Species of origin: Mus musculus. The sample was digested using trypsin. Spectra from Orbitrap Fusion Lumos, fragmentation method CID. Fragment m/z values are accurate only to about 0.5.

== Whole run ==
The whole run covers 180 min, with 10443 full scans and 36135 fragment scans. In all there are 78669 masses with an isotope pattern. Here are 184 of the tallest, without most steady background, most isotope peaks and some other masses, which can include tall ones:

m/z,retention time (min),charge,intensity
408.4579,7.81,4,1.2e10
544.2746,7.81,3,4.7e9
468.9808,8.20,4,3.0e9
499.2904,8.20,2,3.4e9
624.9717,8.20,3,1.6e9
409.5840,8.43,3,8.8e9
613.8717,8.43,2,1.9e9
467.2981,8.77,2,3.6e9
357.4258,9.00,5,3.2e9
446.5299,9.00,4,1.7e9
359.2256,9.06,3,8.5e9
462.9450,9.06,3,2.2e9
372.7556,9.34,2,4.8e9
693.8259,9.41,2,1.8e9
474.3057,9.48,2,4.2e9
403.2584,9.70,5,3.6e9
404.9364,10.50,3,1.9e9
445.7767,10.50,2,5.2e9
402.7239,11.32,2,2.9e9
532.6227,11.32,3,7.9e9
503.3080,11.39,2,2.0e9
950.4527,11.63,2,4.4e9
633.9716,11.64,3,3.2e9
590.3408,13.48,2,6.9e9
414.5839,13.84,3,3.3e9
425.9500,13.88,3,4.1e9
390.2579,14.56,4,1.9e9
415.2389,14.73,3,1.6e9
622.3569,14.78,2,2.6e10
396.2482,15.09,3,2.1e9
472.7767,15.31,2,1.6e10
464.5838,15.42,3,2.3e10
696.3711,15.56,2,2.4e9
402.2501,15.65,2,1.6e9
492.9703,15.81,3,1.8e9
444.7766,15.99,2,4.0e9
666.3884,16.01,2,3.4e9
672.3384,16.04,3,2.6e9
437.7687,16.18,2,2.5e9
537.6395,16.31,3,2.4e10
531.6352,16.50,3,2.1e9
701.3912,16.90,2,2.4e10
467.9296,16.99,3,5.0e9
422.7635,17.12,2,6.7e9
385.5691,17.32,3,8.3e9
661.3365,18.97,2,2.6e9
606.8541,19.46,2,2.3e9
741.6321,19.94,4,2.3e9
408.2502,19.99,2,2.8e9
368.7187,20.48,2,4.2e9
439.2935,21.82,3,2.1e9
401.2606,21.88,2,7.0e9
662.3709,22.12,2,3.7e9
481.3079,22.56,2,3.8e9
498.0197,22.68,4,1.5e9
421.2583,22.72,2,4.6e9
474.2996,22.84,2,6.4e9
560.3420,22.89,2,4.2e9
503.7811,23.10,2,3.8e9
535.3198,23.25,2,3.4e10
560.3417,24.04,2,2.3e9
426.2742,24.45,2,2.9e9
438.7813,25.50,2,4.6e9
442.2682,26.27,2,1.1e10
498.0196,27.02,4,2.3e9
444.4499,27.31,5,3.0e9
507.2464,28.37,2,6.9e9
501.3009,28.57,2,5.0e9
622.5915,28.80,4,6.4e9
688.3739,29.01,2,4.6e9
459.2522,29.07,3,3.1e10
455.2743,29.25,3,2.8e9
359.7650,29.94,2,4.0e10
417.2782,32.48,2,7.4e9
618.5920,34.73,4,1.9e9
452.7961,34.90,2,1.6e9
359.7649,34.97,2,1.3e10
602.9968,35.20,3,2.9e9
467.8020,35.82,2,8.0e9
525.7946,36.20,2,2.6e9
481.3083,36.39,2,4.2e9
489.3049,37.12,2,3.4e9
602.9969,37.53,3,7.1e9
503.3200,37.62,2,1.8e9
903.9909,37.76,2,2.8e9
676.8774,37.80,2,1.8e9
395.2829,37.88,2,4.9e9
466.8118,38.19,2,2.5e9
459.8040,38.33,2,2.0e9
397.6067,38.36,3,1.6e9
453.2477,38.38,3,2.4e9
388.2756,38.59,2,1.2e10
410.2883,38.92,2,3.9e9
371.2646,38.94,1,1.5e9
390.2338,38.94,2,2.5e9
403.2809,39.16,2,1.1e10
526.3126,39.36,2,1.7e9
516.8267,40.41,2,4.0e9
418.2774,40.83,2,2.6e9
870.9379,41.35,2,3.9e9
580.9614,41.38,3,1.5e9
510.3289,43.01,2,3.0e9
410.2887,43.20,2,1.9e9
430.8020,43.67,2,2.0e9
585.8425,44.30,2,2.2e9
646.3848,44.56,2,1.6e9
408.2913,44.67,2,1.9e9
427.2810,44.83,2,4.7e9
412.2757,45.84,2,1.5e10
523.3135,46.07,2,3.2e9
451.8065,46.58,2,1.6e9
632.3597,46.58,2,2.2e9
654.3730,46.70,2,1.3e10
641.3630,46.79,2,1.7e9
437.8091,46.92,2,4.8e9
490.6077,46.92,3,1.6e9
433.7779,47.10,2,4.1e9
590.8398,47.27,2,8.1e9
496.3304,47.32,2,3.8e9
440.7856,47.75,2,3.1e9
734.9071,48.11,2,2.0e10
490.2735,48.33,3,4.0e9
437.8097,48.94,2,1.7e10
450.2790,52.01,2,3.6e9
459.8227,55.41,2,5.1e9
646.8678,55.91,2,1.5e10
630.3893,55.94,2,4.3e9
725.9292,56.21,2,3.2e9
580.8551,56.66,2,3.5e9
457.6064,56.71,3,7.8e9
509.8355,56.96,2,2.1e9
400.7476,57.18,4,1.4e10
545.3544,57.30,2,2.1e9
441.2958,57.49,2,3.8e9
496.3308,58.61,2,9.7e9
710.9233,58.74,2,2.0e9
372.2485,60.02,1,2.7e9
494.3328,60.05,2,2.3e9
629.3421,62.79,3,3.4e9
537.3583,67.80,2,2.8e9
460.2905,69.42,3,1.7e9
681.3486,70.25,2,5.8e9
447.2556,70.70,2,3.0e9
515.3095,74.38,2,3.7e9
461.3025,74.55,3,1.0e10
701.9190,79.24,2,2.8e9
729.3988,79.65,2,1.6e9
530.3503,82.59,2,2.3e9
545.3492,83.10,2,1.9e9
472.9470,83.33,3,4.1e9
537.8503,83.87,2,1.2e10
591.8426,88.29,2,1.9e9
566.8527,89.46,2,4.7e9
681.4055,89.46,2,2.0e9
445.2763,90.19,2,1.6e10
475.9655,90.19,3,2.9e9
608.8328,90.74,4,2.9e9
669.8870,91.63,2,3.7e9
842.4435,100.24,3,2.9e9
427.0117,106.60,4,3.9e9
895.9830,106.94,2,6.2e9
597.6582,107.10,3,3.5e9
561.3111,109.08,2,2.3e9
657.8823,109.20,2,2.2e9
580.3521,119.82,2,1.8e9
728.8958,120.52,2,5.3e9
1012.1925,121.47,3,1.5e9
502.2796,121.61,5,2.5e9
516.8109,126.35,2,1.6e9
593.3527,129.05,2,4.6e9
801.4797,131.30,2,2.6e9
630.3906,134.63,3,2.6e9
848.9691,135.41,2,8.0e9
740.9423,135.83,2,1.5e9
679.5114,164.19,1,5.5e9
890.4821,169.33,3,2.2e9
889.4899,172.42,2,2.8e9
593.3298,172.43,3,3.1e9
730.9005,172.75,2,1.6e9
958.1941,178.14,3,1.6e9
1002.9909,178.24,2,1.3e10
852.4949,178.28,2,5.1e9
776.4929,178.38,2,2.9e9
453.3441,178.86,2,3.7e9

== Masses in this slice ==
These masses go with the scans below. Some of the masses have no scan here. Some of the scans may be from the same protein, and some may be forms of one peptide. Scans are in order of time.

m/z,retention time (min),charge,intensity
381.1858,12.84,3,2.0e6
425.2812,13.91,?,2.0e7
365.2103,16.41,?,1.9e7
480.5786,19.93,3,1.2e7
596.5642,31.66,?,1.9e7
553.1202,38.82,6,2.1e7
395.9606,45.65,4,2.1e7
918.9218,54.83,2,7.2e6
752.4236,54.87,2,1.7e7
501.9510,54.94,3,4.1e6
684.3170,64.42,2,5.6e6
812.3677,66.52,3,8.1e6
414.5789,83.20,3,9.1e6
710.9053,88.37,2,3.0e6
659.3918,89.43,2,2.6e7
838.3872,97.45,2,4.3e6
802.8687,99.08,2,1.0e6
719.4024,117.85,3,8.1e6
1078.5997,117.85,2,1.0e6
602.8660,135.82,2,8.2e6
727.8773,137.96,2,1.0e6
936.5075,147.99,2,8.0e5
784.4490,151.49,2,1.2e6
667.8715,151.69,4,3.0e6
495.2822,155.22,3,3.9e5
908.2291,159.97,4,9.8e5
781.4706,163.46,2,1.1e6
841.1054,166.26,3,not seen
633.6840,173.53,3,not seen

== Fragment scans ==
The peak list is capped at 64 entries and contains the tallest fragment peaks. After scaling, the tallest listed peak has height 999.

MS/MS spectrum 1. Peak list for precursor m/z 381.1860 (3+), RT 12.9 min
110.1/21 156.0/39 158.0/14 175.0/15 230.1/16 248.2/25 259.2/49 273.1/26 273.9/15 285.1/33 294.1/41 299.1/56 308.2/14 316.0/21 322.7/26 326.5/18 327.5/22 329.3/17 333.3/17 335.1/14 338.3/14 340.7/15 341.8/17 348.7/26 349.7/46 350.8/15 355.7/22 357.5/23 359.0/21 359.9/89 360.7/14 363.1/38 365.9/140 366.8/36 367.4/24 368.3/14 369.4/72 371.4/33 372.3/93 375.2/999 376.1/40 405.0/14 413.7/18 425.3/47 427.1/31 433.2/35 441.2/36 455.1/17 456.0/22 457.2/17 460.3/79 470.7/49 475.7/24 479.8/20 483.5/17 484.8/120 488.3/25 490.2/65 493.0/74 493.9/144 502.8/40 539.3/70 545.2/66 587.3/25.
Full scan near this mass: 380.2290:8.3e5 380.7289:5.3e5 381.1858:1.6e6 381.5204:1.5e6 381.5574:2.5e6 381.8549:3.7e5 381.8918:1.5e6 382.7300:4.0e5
Best hit: (tmt)-VMHTQC(cam)H (strong, 95%)
Protein: Alpha-2-HS-glycoprotein (Ahsg, P29699)
Matched peaks:
mz,ion
110.1,imm(H)
156.0,y1
375.2,parent-H2O^3+
460.3,b2
484.8,b6-H2O^2+
493.9,b6^2+
545.2,y4

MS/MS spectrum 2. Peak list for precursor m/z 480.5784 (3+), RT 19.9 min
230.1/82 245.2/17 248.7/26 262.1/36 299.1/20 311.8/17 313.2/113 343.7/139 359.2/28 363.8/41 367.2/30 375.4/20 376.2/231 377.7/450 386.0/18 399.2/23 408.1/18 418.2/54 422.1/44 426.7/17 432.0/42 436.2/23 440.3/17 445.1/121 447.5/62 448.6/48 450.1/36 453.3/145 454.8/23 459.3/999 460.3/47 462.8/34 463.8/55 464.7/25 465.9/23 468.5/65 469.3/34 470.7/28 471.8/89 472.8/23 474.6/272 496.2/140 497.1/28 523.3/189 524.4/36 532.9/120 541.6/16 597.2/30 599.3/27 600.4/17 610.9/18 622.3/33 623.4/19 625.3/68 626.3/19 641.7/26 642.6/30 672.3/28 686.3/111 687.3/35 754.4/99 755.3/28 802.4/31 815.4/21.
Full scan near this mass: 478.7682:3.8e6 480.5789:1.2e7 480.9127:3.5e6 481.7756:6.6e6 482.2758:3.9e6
Best hit: (tmt)-EHEEYM(ox)K(tmt) (very strong, 99%)
Protein: Protein-L-isoaspartate O-methyltransferase domain-containing protein 2 (Pcmtd2, Q8BHD8)
Matched peaks:
mz,ion
313.2,b3^2+
343.7,y3^2+
359.2,b1
376.2,y1
377.7,b4^2+
459.3,b5^2+
474.6,parent-H2O^3+
496.2,b2
497.1,b2 13C
523.3,y2
524.4,y2 13C
532.9,b6^2+
625.3,b3
626.3,b3 13C
686.3,y3
687.3,y3 13C
754.4,b4
755.3,b4 13C
815.4,y4

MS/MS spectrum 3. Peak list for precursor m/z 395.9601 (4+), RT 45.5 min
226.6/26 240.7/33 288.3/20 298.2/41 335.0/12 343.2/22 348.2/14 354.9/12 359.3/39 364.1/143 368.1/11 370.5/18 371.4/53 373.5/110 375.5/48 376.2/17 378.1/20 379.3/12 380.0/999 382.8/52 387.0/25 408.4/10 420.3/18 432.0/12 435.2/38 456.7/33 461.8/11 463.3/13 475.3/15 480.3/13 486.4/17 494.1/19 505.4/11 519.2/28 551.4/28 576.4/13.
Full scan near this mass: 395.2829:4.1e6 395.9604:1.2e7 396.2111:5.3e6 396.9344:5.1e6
Best hit: (tmt)-LHDM(ox)LGPHM(ox)LR (very strong, 99%)
Protein: Chromodomain-helicase-DNA-binding protein 4 (Chd4, Q6PDQ2)
Matched peaks:
mz,ion
240.7,b2^2+
298.2,b3^2+
343.2,b1
364.1,y6^2+
435.2,y3
456.7,b6^2+
551.4,y9^2+

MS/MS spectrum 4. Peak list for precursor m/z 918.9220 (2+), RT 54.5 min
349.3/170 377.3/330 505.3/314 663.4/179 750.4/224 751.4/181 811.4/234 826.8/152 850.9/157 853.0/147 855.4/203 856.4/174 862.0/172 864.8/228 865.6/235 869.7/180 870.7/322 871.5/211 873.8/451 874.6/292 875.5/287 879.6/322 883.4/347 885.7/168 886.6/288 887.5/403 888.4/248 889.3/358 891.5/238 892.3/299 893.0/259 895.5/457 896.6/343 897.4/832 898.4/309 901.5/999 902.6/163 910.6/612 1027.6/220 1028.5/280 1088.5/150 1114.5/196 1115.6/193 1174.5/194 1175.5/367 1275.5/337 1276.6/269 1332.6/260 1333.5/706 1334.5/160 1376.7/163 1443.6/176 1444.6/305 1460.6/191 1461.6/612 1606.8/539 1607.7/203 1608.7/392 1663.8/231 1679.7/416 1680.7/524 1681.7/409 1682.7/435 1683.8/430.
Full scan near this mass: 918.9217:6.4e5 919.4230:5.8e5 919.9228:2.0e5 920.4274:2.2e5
Best hit: (tmt)-FQGTSYNSC(cam)TTEGR (very strong, 99%)
Protein: 72 kDa type IV collagenase (Mmp2, P33434)
Matched peaks:
mz,ion
349.3,a1
377.3,b1
505.3,b2
663.4,b4
750.4,b5
895.5,b6-H2O
1027.6,b7
1114.5,b8
1174.5,y10
1275.5,y11
1276.6,y11 13C
1332.6,y12
1443.6,y13-NH3
1460.6,y13

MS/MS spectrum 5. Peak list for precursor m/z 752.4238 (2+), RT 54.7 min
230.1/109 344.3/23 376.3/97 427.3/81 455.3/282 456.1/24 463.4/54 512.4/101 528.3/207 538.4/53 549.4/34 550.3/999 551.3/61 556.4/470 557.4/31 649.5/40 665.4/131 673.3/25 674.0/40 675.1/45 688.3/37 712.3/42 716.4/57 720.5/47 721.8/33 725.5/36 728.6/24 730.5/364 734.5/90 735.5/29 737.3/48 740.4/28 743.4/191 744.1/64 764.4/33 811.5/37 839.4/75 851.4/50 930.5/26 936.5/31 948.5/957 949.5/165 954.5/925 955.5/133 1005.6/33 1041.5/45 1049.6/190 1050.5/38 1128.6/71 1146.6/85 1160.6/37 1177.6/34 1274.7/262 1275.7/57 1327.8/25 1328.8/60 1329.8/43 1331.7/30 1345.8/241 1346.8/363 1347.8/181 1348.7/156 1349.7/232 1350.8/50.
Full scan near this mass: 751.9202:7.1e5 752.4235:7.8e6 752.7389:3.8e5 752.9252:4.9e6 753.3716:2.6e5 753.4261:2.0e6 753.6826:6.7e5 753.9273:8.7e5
Best hit: (tmt)-PQTPSVDSSK(tmt) (very strong, 99%)
Protein: Keratin, type I cytoskeletal 12 (Krt12, Q64291) (or a close relative)
Matched peaks:
mz,ion
376.3,y1
427.3,a2
455.3,b2
456.1,b2 13C
463.4,y2
528.3,a3
538.4,b3-H2O
550.3,y3
551.3,y3 13C
556.4,b3
557.4,b3 13C
665.4,y4
740.4,b5
743.4,parent-H2O^2+
764.4,y5
811.5,a6
839.4,b6
851.4,y6
930.5,y7-H2O
936.5,b7-H2O
948.5,y7
949.5,y7 13C
954.5,b7
955.5,b7 13C
1041.5,b8
1049.6,y8
1050.5,y8 13C
1128.6,b9
1160.6,y9-NH3
1177.6,y9

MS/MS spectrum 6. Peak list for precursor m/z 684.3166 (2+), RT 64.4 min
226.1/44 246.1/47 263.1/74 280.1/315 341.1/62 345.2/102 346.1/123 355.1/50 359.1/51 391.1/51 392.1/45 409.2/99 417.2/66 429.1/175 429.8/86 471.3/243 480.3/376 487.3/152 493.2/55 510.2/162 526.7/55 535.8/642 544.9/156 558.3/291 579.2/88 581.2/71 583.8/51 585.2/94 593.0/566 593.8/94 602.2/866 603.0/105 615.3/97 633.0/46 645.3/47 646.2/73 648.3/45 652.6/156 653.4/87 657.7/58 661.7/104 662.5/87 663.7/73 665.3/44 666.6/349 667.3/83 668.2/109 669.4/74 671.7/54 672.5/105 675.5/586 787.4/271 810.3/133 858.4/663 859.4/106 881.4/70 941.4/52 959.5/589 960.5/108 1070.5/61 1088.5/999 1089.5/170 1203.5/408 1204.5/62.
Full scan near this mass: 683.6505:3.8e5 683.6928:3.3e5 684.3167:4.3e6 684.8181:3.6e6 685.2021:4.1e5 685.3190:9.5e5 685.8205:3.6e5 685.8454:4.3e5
Best hit: (tmt)-EQAGGDATENF (very strong, 99%)
Protein: Cytochrome b5 (Cyb5a, P56395)
Matched peaks:
mz,ion
263.1,y2-NH3
280.1,y2
359.1,b1
391.1,y3-H2O
409.2,y3
487.3,b2
493.2,y4-NH3
510.2,y4
558.3,b3
581.2,y5
615.3,b4
672.5,b5
675.5,parent-H2O^2+
787.4,b6
810.3,y8
858.4,b7
859.4,b7 13C
881.4,y9
941.4,b8-H2O
959.5,b8
960.5,b8 13C
1070.5,b9-H2O
1088.5,b9
1089.5,b9 13C

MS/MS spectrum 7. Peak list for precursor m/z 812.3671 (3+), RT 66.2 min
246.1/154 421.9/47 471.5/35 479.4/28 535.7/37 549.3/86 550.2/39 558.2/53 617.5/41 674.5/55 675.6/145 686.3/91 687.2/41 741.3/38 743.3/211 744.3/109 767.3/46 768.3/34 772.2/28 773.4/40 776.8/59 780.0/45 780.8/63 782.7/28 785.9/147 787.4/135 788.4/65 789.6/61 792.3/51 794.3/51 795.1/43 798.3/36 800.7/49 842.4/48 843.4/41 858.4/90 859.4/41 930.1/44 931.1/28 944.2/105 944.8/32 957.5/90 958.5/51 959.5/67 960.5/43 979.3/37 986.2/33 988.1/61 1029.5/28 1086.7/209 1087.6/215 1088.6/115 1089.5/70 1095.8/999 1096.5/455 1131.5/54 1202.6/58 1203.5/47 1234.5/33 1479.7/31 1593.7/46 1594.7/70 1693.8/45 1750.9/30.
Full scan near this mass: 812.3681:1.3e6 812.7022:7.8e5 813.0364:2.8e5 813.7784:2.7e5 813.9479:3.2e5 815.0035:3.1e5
Relative to scan 6, the neutral mass is about 1067.46 Da heavier. Shared peaks include that scan's b3, b6, b7 and b8.
Best hit: (tmt)-EQAGGDATENFEDVGHSTDAR (very strong, 99%)
Protein: Cytochrome b5 (Cyb5a, P56395)
Matched peaks:
mz,ion
246.1,y2
421.9,y8^2+
479.4,y9^2+
549.3,y5
550.2,y5 13C
558.2,b3
617.5,y11^2+
674.5,y12^2+
675.6,b11^2+
686.3,y6
687.2,y6 13C
743.3,y7
744.3,y7 13C
787.4,b6
842.4,y8
858.4,b7
859.4,b7 13C
944.2,b16^2+
957.5,y9
958.5,y9 13C
959.5,b8
960.5,b8 13C
1086.7,b19-H2O^2+ or y10
1095.8,b19^2+
1202.6,b10
1203.5,b10 13C
1593.7,b13

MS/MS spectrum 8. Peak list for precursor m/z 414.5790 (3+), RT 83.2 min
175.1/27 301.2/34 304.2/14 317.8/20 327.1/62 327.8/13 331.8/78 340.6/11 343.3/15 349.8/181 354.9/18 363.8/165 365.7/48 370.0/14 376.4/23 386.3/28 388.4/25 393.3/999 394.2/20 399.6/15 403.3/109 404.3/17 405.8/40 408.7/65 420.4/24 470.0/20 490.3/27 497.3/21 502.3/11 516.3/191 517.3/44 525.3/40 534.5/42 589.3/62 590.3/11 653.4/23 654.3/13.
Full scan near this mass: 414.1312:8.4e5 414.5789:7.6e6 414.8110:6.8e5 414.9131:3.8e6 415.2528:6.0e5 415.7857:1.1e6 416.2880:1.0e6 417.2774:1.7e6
Best hit: (tmt)-LM(ox)VHLVER (very strong, 99%)
Protein: Serine/threonine-protein kinase 25 (Stk25, Q9Z2W1)
Matched peaks:
mz,ion
175.1,y1
327.1,y5^2+
363.8,b4^2+
386.3,y3-NH3
403.3,y3
404.3,y3 13C
420.4,b5^2+
470.0,b6^2+
490.3,b2
516.3,y4
517.3,y4 13C
525.3,b7-H2O^2+
534.5,b7^2+
589.3,b3
590.3,b3 13C
653.4,y5

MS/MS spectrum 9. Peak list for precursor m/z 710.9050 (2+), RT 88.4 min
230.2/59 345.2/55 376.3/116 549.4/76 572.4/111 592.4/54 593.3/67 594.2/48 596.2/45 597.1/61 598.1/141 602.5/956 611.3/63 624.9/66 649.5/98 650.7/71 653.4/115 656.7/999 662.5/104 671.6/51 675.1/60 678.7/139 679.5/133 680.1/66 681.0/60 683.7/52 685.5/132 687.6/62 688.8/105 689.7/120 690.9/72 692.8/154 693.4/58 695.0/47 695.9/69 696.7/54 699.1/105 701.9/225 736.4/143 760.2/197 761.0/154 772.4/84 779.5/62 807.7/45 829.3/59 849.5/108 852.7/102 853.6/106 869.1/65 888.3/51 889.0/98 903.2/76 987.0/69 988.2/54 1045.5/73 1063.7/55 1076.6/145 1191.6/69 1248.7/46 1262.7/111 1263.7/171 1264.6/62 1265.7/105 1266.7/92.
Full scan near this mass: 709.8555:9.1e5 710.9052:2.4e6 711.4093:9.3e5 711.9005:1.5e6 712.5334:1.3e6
Best hit: (tmt)-DGGLLSGSEK(tmt) (strong, 85%)
Protein: Keratin, type I cytoskeletal 12 (Krt12, Q64291) (or a close relative)
Matched peaks:
mz,ion
345.2,b1
376.3,y1
572.4,b4
592.4,y3
649.5,y4
685.5,b5
701.9,parent-H2O^2+
736.4,y5
772.4,b6
849.5,y6
1045.5,b9
1076.6,y9

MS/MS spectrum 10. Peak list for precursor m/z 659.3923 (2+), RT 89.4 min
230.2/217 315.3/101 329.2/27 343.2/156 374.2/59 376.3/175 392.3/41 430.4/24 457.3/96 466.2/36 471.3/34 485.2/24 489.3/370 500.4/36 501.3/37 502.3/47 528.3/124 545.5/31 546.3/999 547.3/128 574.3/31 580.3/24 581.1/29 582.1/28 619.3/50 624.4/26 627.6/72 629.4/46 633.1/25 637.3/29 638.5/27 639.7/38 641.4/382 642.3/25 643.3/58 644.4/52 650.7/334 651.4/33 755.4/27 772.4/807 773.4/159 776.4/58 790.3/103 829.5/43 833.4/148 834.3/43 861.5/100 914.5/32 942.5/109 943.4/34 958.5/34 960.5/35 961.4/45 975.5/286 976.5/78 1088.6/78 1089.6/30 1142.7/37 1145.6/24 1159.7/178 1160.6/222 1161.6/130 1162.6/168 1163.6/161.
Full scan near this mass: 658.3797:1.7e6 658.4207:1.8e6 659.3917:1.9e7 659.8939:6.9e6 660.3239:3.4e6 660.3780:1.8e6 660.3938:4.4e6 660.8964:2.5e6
Best hit: (tmt)-INAEDGLK(tmt) (very strong, 99%)
Protein: Cyclin-dependent kinase 11B (Cdk11b, P24788)
Matched peaks:
mz,ion
315.3,a1
343.2,b1
376.3,y1
457.3,b2
471.3,y2-H2O
489.3,y2
500.4,a3
528.3,b3
546.3,y3
547.3,y3 13C
629.4,a4
650.7,parent-H2O^2+
755.4,b5-NH3
772.4,b5
790.3,y5
829.5,b6
861.5,y6
914.5,a7
942.5,b7
943.4,b7 13C
958.5,y7-NH3
975.5,y7
976.5,y7 13C

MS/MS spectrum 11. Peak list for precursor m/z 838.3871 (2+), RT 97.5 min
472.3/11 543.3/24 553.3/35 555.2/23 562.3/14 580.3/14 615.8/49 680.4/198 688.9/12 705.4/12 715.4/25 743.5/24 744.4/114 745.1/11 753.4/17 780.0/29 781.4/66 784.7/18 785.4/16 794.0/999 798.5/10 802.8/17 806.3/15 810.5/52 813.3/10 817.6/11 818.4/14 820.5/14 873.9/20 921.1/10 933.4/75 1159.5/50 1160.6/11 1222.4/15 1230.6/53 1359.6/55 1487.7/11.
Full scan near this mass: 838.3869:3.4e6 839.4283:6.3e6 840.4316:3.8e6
Best hit: (tmt)-ELAC(cam)DDPEAEQVA (strong, 90%)
Protein: Alpha-2-HS-glycoprotein (Ahsg, P29699)
Matched peaks:
mz,ion
543.3,b3
680.4,b10^2+
743.5,y7
744.4,b11^2+
933.4,b6
1159.5,b8
1160.6,b8 13C
1230.6,b9
1359.6,b10
1487.7,b11

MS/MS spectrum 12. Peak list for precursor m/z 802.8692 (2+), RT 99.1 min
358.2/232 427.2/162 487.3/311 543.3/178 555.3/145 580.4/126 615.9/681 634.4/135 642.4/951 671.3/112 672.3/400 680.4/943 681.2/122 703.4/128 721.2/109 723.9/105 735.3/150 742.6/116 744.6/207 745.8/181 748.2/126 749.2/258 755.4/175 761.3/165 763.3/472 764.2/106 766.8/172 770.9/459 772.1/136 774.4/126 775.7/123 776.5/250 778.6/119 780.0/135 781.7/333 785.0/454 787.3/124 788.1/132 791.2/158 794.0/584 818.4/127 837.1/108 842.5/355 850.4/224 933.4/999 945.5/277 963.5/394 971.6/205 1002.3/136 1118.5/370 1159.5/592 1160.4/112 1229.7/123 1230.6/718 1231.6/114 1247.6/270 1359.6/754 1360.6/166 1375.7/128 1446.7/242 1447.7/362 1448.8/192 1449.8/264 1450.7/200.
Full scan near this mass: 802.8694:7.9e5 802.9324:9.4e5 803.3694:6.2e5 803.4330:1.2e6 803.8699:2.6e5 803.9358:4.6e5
Relative to scan 11, the neutral mass is about 71.04 Da lighter. The peaks in common include that scan's b3, b6, b8, b9 and b10. Moved by the same mass: that scan's y7 to 672.3 (y6 here).
Best hit: (tmt)-ELAC(cam)DDPEAEQV (very strong, 99%)
Protein: Alpha-2-HS-glycoprotein (Ahsg, P29699)
Matched peaks:
mz,ion
358.2,y3-NH3
543.3,b3
672.3,y6
703.4,b4
787.3,y7
794.0,parent-H2O^2+
818.4,b5
933.4,b6
1159.5,b8
1160.4,b8 13C
1230.6,b9
1231.6,b9 13C
1359.6,b10
1360.6,b10 13C

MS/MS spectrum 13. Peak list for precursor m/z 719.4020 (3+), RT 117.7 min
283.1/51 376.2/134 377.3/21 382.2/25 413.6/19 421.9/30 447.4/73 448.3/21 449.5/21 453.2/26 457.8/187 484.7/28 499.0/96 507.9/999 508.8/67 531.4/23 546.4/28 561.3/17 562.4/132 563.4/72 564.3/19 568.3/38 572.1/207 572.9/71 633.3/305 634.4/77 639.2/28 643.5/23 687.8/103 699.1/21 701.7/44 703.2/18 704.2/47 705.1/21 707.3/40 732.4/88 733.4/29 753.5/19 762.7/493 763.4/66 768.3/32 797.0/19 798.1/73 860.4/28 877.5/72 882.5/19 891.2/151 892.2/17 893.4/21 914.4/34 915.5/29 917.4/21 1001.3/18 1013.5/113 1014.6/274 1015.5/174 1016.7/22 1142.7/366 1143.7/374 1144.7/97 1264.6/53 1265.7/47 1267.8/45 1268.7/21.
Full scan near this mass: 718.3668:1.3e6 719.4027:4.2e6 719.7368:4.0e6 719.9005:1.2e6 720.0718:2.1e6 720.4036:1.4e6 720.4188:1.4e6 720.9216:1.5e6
Best hit: (tmt)-TLSPTNAVEPGQVADAK(tmt) (very strong, 99%)
Protein: EMILIN-2 (Emilin2, Q8K482)
Matched peaks:
mz,ion
376.2,y1
377.3,y1 13C
447.4,y2
448.3,y2 13C
457.8,b7^2+
499.0,y8-H2O^2+ or b8-NH3^2+
507.9,y8^2+
531.4,b3
562.4,y3
572.1,b9^2+ or y9^2+
633.3,y4
634.4,y4 13C
732.4,y5
733.4,y5 13C
762.7,b13^2+
798.1,b14^2+
860.4,y6
891.2,b16^2+
917.4,y7
1013.5,b8
1014.6,y8
1015.5,y8 13C
1142.7,b9
1143.7,y9
1144.7,y9 13C

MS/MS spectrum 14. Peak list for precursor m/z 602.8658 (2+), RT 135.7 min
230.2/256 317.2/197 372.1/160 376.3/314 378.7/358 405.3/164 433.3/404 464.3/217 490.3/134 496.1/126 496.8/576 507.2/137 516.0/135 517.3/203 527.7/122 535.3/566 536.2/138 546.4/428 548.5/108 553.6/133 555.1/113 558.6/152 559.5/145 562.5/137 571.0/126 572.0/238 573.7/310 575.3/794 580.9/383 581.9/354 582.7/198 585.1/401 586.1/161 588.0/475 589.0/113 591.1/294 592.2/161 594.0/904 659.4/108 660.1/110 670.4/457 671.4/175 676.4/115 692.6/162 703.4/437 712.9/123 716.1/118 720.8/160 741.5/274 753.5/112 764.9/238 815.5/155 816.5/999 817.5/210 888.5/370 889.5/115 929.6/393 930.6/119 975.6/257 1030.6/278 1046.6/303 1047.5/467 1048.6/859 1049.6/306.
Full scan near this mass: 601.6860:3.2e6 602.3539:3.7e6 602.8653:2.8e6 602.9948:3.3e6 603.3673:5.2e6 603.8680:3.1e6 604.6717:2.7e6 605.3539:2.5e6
Best hit: (tmt)-SFAPAILTR (very strong, 99%)
Protein: Lens fiber major intrinsic protein (Mip, P51180)
Matched peaks:
mz,ion
317.2,b1
464.3,b2
507.2,a3
517.3,b3-H2O
535.3,b3
536.2,b3 13C
594.0,parent-H2O^2+
670.4,y6
671.4,y6 13C
703.4,b5
741.5,y7
816.5,b6
817.5,b6 13C
888.5,y8
889.5,y8 13C
929.6,b7
930.6,b7 13C
1030.6,b8

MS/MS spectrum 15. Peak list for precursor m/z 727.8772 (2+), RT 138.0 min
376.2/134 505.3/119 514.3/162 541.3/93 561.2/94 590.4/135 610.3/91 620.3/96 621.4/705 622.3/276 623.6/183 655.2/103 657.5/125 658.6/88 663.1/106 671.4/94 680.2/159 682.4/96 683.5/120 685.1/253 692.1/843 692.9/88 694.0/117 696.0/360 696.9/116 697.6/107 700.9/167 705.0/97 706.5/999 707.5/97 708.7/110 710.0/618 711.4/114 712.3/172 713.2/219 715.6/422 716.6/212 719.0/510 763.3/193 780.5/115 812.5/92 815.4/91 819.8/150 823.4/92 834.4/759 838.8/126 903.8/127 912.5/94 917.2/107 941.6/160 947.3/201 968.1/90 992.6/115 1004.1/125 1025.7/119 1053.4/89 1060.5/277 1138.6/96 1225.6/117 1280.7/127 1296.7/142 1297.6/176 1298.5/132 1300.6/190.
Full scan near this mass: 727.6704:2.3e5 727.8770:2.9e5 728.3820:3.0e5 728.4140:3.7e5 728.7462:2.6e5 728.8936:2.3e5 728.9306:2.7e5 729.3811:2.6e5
Best hit: (tmt)-SLC(cam)EDLLYGR (very strong, 99%)
Protein: M-phase phosphoprotein 6 (Mphosph6, Q9D1Q1)
Matched peaks:
mz,ion
590.4,b3
621.4,y5
622.3,y5 13C
719.0,parent-H2O^2+
834.4,b5
1060.5,b7
1138.6,y9
1280.7,b9

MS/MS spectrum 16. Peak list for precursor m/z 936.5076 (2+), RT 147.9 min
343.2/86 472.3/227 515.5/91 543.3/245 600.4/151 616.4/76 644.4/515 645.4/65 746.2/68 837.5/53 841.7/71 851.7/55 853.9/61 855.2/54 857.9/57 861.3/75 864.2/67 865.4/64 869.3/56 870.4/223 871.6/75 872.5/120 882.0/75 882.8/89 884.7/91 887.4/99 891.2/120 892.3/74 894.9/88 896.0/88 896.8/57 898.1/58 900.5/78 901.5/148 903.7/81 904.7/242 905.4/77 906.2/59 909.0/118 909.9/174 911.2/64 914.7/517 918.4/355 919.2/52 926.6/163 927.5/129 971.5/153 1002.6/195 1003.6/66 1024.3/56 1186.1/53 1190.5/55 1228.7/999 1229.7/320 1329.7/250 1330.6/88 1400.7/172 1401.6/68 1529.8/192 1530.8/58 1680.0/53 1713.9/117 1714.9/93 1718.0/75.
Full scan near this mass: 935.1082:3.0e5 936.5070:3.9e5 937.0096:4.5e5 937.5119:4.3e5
Best hit: (tmt)-LEATPETPAC(cam)VVSLR (strong, 90%)
Protein: ATP-dependent 6-phosphofructokinase, platelet type (Pfkp, Q9WUA3)
Matched peaks:
mz,ion
343.2,b1
472.3,b2
515.5,a3
543.3,b3
616.4,a4
644.4,b4
645.4,b4 13C
870.4,b6
871.6,b6 13C
901.5,y8
971.5,b7
1002.6,y9
1003.6,y9 13C
1228.7,y11
1229.7,y11 13C
1329.7,y12
1330.6,y12 13C
1400.7,y13
1401.6,y13 13C
1529.8,y14
1530.8,y14 13C
1680.0,b14-H2O

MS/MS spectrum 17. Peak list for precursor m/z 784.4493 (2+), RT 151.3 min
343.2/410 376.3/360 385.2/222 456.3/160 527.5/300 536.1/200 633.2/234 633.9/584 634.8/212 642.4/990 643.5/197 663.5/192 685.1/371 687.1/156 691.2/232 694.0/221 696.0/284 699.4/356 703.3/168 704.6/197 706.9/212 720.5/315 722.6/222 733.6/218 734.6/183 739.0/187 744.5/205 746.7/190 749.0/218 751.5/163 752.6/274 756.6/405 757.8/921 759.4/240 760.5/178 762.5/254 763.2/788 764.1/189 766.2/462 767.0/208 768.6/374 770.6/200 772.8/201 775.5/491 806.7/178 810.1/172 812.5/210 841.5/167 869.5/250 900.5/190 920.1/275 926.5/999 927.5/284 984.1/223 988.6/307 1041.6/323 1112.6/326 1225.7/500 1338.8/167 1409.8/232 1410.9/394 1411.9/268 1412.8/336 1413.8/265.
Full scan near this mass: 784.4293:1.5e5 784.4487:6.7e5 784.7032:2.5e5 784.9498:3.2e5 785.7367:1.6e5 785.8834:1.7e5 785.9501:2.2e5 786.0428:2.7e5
Best hit: (tmt)-LLADNLYC(cam)K(tmt) (very strong, 99%)
Protein: Prefoldin subunit 3 (Vbp1, P61759)
Matched peaks:
mz,ion
343.2,b1
376.3,y1
456.3,b2
527.5,b3
642.4,b4
643.5,b4 13C
699.4,y3
775.5,parent-H2O^2+
812.5,y4
841.5,a6
869.5,b6
926.5,y5
927.5,y5 13C
1041.6,y6
1112.6,y7
1225.7,y8

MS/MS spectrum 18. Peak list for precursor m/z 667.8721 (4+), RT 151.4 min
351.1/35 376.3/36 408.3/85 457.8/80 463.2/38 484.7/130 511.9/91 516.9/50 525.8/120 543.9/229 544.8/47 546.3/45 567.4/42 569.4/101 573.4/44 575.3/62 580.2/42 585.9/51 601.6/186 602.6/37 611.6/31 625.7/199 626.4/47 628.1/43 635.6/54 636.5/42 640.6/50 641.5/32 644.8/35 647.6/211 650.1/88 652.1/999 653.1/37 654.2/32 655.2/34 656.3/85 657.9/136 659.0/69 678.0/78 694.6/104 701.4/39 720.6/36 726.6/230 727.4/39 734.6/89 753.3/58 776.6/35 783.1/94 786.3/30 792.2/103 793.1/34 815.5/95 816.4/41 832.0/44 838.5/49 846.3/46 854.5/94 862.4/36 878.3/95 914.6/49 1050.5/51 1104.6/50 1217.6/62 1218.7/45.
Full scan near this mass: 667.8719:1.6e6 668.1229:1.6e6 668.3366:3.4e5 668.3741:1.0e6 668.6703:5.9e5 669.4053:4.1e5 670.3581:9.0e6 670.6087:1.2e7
Best hit: (tmt)-ETLQNVW(kyn)IHLDGP(ox)GVMRPK(tmt) (weak, 55%); alternatively (tmt)-ETLQNVW(kyn)IHLDGPGVM(ox)RPK(tmt) (very weak, 25%); alternatively (tmt)-ETLQNVW(kyn)IHLDGPGVMRP(ox)K(tmt) (very weak, 10%)
Protein: Coagulation factor XIII A chain (F13a1, Q8BH61)
Matched peaks, taking the likeliest candidate:
mz,ion
376.3,y1
408.3,b5^2+
457.8,b6^2+
484.7,y11^3+
543.9,y8^2+
573.4,b3
601.6,y9^2+
657.9,y10^2+
678.0,b9^2+
701.4,b4
726.6,y11^2+
734.6,b10^2+
783.1,y12^2+ or b11-H2O^2+
792.2,b11^2+
815.5,b5
816.4,b5 13C
878.3,y13^2+
914.6,b6
1104.6,b7
1217.6,b8
1218.7,b8 13C

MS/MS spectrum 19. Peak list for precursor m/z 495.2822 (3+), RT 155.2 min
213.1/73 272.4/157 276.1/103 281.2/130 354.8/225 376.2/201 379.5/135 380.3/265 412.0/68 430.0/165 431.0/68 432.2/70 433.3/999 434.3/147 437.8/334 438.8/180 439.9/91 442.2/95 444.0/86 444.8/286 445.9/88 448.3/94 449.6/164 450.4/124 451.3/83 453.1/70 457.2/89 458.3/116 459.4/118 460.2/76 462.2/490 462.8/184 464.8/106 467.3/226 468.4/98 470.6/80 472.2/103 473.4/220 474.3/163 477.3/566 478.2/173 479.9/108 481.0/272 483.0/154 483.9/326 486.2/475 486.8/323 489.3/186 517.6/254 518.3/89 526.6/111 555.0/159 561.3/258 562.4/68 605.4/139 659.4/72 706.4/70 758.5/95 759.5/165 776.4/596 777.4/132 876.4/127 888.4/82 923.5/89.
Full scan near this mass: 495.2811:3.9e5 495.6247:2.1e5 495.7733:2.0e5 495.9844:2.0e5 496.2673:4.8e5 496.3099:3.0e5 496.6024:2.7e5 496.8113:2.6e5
Best hit: (tmt)-LDFGNFQGK(tmt) (very strong, 99%)
Protein: Gamma-glutamylcyclotransferase (Ggct, Q9D7X8)
Matched peaks:
mz,ion
354.8,y4^2+
376.2,y1
412.0,y5^2+
433.3,y2
434.3,y2 13C
458.3,b2
462.2,b6^2+
526.6,b7^2+
555.0,b8^2+
561.3,y3
562.4,y3 13C
605.4,b3
776.4,b5
777.4,b5 13C
923.5,b6

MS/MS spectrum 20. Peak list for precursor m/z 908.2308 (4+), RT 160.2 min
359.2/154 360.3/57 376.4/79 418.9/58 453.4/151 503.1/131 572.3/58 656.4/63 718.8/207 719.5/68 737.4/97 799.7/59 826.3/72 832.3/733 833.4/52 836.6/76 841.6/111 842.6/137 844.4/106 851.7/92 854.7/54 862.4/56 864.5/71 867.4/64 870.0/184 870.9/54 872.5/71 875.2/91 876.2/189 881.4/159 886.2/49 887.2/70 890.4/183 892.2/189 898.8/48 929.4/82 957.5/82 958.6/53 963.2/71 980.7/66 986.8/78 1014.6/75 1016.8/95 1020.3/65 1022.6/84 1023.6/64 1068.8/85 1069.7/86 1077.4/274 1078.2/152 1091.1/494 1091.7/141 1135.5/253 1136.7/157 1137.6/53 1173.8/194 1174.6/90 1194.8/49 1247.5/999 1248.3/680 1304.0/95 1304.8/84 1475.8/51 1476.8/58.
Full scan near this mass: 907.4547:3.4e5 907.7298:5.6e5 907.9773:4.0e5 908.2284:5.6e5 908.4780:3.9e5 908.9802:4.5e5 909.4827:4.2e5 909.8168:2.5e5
Best hit: (tmt)-TTASM(ox)VSVLPQDPTK(tmt)PC(cam)VHFLTATPDPSR isolated at M+2 (strong, 85%)
Protein: Secernin-2 (Scrn2, Q8VCA8)
Matched peaks:
mz,ion
359.2,y3
572.3,b4-H2O
718.8,y17^3+
719.5,b5-H2O
737.4,b5
836.6,b6
844.4,y8
957.5,y9
958.6,y9 13C
1022.6,b8
1023.6,b8 13C
1077.4,y17^2+
1091.1,b26^3+
1135.5,b9
1136.7,b9 13C
1247.5,y20^2+
1304.0,y21^2+
1475.8,b12
1476.8,b12 13C

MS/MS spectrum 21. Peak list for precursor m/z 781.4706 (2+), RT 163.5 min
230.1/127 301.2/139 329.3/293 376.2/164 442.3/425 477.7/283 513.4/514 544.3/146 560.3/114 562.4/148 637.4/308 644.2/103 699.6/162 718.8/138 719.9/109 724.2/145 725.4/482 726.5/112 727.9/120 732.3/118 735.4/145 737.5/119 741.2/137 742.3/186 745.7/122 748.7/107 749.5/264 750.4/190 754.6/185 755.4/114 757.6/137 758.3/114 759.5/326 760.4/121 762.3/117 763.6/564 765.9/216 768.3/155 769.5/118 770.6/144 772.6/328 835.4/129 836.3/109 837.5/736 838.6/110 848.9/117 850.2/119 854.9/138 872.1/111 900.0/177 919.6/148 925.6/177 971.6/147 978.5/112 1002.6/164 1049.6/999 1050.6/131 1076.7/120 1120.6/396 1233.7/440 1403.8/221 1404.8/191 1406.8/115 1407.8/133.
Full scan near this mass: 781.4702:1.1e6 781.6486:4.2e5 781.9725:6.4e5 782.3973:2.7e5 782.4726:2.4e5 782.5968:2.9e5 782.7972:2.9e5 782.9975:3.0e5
Best hit: (tmt)-VIAPDSIGFGK(tmt) (very strong, 99%)
Protein: Transforming growth factor beta receptor type 3 (Tgfbr3, O88393)
Matched peaks:
mz,ion
301.2,a1
329.3,b1
376.2,y1
442.3,b2
513.4,b3
562.4,y3-H2O
637.4,y4
725.4,b5
726.5,b5 13C
750.4,y5
772.6,parent-H2O^2+
837.5,y6
838.6,y6 13C
925.6,b7
1049.6,y8
1050.6,y8 13C
1120.6,y9
1233.7,y10

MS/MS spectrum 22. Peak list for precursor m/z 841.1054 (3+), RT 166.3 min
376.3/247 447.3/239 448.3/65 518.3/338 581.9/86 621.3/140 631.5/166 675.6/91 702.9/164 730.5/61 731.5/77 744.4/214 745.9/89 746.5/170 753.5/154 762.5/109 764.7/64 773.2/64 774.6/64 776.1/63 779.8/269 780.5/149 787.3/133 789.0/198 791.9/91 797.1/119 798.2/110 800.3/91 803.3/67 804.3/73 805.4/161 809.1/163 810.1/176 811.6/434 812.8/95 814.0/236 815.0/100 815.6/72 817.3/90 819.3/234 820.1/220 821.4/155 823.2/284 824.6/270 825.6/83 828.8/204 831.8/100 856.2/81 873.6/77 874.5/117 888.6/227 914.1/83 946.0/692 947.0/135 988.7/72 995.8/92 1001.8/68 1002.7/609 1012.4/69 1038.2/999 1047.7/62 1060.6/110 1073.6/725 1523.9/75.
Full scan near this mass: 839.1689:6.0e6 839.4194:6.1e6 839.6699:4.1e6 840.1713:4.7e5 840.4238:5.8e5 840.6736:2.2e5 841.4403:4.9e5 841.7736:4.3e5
Best hit: (tmt)-HELM(ox)QYDLETAAQDLAAK(tmt) (very strong, 99%)
Protein: Sorting nexin-4 (Snx4, Q91YJ2)
Matched peaks:
mz,ion
376.3,y1
447.3,y2
448.3,y2 13C
518.3,y3
581.9,b7^2+
631.5,y4
702.9,b9^2+
744.4,b10-H2O^2+
746.5,y5
753.5,b10^2+
789.0,b11^2+
815.6,b12-H2O^2+
824.6,b12^2+
874.5,y6
888.6,b13^2+
946.0,b14^2+
1002.7,b15^2+
1038.2,b16^2+
1047.7,b6
1073.6,b17^2+

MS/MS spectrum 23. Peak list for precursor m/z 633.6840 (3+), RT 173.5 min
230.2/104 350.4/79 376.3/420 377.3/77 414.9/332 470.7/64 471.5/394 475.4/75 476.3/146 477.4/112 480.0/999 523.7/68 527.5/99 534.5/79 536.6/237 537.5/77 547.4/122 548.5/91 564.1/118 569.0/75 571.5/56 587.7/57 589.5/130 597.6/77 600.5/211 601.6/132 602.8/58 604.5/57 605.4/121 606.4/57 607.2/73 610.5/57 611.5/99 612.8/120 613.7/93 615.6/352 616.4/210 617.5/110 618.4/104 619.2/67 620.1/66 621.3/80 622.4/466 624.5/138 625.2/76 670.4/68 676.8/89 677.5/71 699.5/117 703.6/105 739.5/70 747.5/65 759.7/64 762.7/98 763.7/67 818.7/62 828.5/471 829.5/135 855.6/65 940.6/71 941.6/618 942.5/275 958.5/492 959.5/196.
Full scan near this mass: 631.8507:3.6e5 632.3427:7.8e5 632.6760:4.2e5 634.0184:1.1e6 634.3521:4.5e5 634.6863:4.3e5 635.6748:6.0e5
Best hit: (tmt)-EIQVELPNLSATEAR (very strong, 99%)
Protein: Ethanolamine-phosphate phospho-lyase (Etnppl, Q8BWU8)
Matched peaks:
mz,ion
414.9,b5^2+
471.5,b6^2+ or y9-NH3^2+
476.3,y4
480.0,y9^2+
527.5,y10-H2O^2+
536.6,y10^2+
547.4,y5
624.5,b9-H2O^2+
676.8,b10^2+
699.5,b4
703.6,b11-H2O^2+
747.5,y7
828.5,b5
829.5,b5 13C
940.6,y9-H2O
941.6,b6
942.5,b6 13C
958.5,y9
959.5,y9 13C

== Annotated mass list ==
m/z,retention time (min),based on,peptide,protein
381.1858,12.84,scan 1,(tmt)-VMHTQC(cam)H,Ahsg
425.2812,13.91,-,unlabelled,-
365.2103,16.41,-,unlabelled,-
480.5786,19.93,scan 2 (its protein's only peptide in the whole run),(tmt)-EHEEYM(ox)K(tmt),Pcmtd2 (rests on one peptide)
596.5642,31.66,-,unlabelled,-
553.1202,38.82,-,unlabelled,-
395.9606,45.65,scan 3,(tmt)-LHDM(ox)LGPHM(ox)LR,Chd4
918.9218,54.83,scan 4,(tmt)-FQGTSYNSC(cam)TTEGR,Mmp2
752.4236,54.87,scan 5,(tmt)-PQTPSVDSSK(tmt),Krt12 (or a close relative)
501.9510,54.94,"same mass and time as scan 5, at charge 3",(tmt)-PQTPSVDSSK(tmt),Krt12 (or a close relative)
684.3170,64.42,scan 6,(tmt)-EQAGGDATENF,Cyb5a
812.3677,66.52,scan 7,(tmt)-EQAGGDATENFEDVGHSTDAR,Cyb5a
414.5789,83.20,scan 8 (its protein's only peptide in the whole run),(tmt)-LM(ox)VHLVER,Stk25 (rests on one peptide)
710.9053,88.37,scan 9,(tmt)-DGGLLSGSEK(tmt),Krt12 (or a close relative)
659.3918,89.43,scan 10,(tmt)-INAEDGLK(tmt),Cdk11b
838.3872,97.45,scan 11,(tmt)-ELAC(cam)DDPEAEQVA,Ahsg
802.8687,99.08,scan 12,(tmt)-ELAC(cam)DDPEAEQV,Ahsg
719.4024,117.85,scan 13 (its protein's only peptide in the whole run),(tmt)-TLSPTNAVEPGQVADAK(tmt),Emilin2 (rests on one peptide)
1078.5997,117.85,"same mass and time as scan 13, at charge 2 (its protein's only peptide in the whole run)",(tmt)-TLSPTNAVEPGQVADAK(tmt),Emilin2 (rests on one peptide)
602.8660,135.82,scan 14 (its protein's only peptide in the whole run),(tmt)-SFAPAILTR,Mip (rests on one peptide)
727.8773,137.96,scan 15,(tmt)-SLC(cam)EDLLYGR,Mphosph6
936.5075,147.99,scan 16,(tmt)-LEATPETPAC(cam)VVSLR,Pfkp
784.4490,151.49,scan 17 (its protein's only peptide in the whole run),(tmt)-LLADNLYC(cam)K(tmt),Vbp1 (rests on one peptide)
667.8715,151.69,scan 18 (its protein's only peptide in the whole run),(tmt)-ETLQNVW(kyn)IHLDGP(ox)GVMRPK(tmt) (site uncertain),F13a1 (rests on one peptide)
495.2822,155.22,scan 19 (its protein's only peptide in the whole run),(tmt)-LDFGNFQGK(tmt),Ggct (rests on one peptide)
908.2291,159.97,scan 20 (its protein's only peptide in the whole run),(tmt)-TTASM(ox)VSVLPQDPTK(tmt)PC(cam)VHFLTATPDPSR isolated at M+2,Scrn2 (rests on one peptide)
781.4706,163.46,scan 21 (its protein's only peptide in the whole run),(tmt)-VIAPDSIGFGK(tmt),Tgfbr3 (rests on one peptide)
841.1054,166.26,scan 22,(tmt)-HELM(ox)QYDLETAAQDLAAK(tmt),Snx4
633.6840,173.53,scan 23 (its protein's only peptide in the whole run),(tmt)-EIQVELPNLSATEAR,Etnppl (rests on one peptide)

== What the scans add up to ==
- Scans 1, 11 and 12: 3 peptides of Alpha-2-HS-glycoprotein (Ahsg, P29699). These scans cover residues 29-41 and 127-133 of its 345 residues.
- Scans 5 and 9: 2 peptides of Keratin, type I cytoskeletal 12 (Krt12, Q64291). These scans cover residues 111-120 and 446-455 of its 487 residues. 1 of the peptides could also come from a close relative.
- Scans 6 and 7: 2 peptides of Cytochrome b5 (Cyb5a, P56395). These scans cover residues 53-73 of its 134 residues.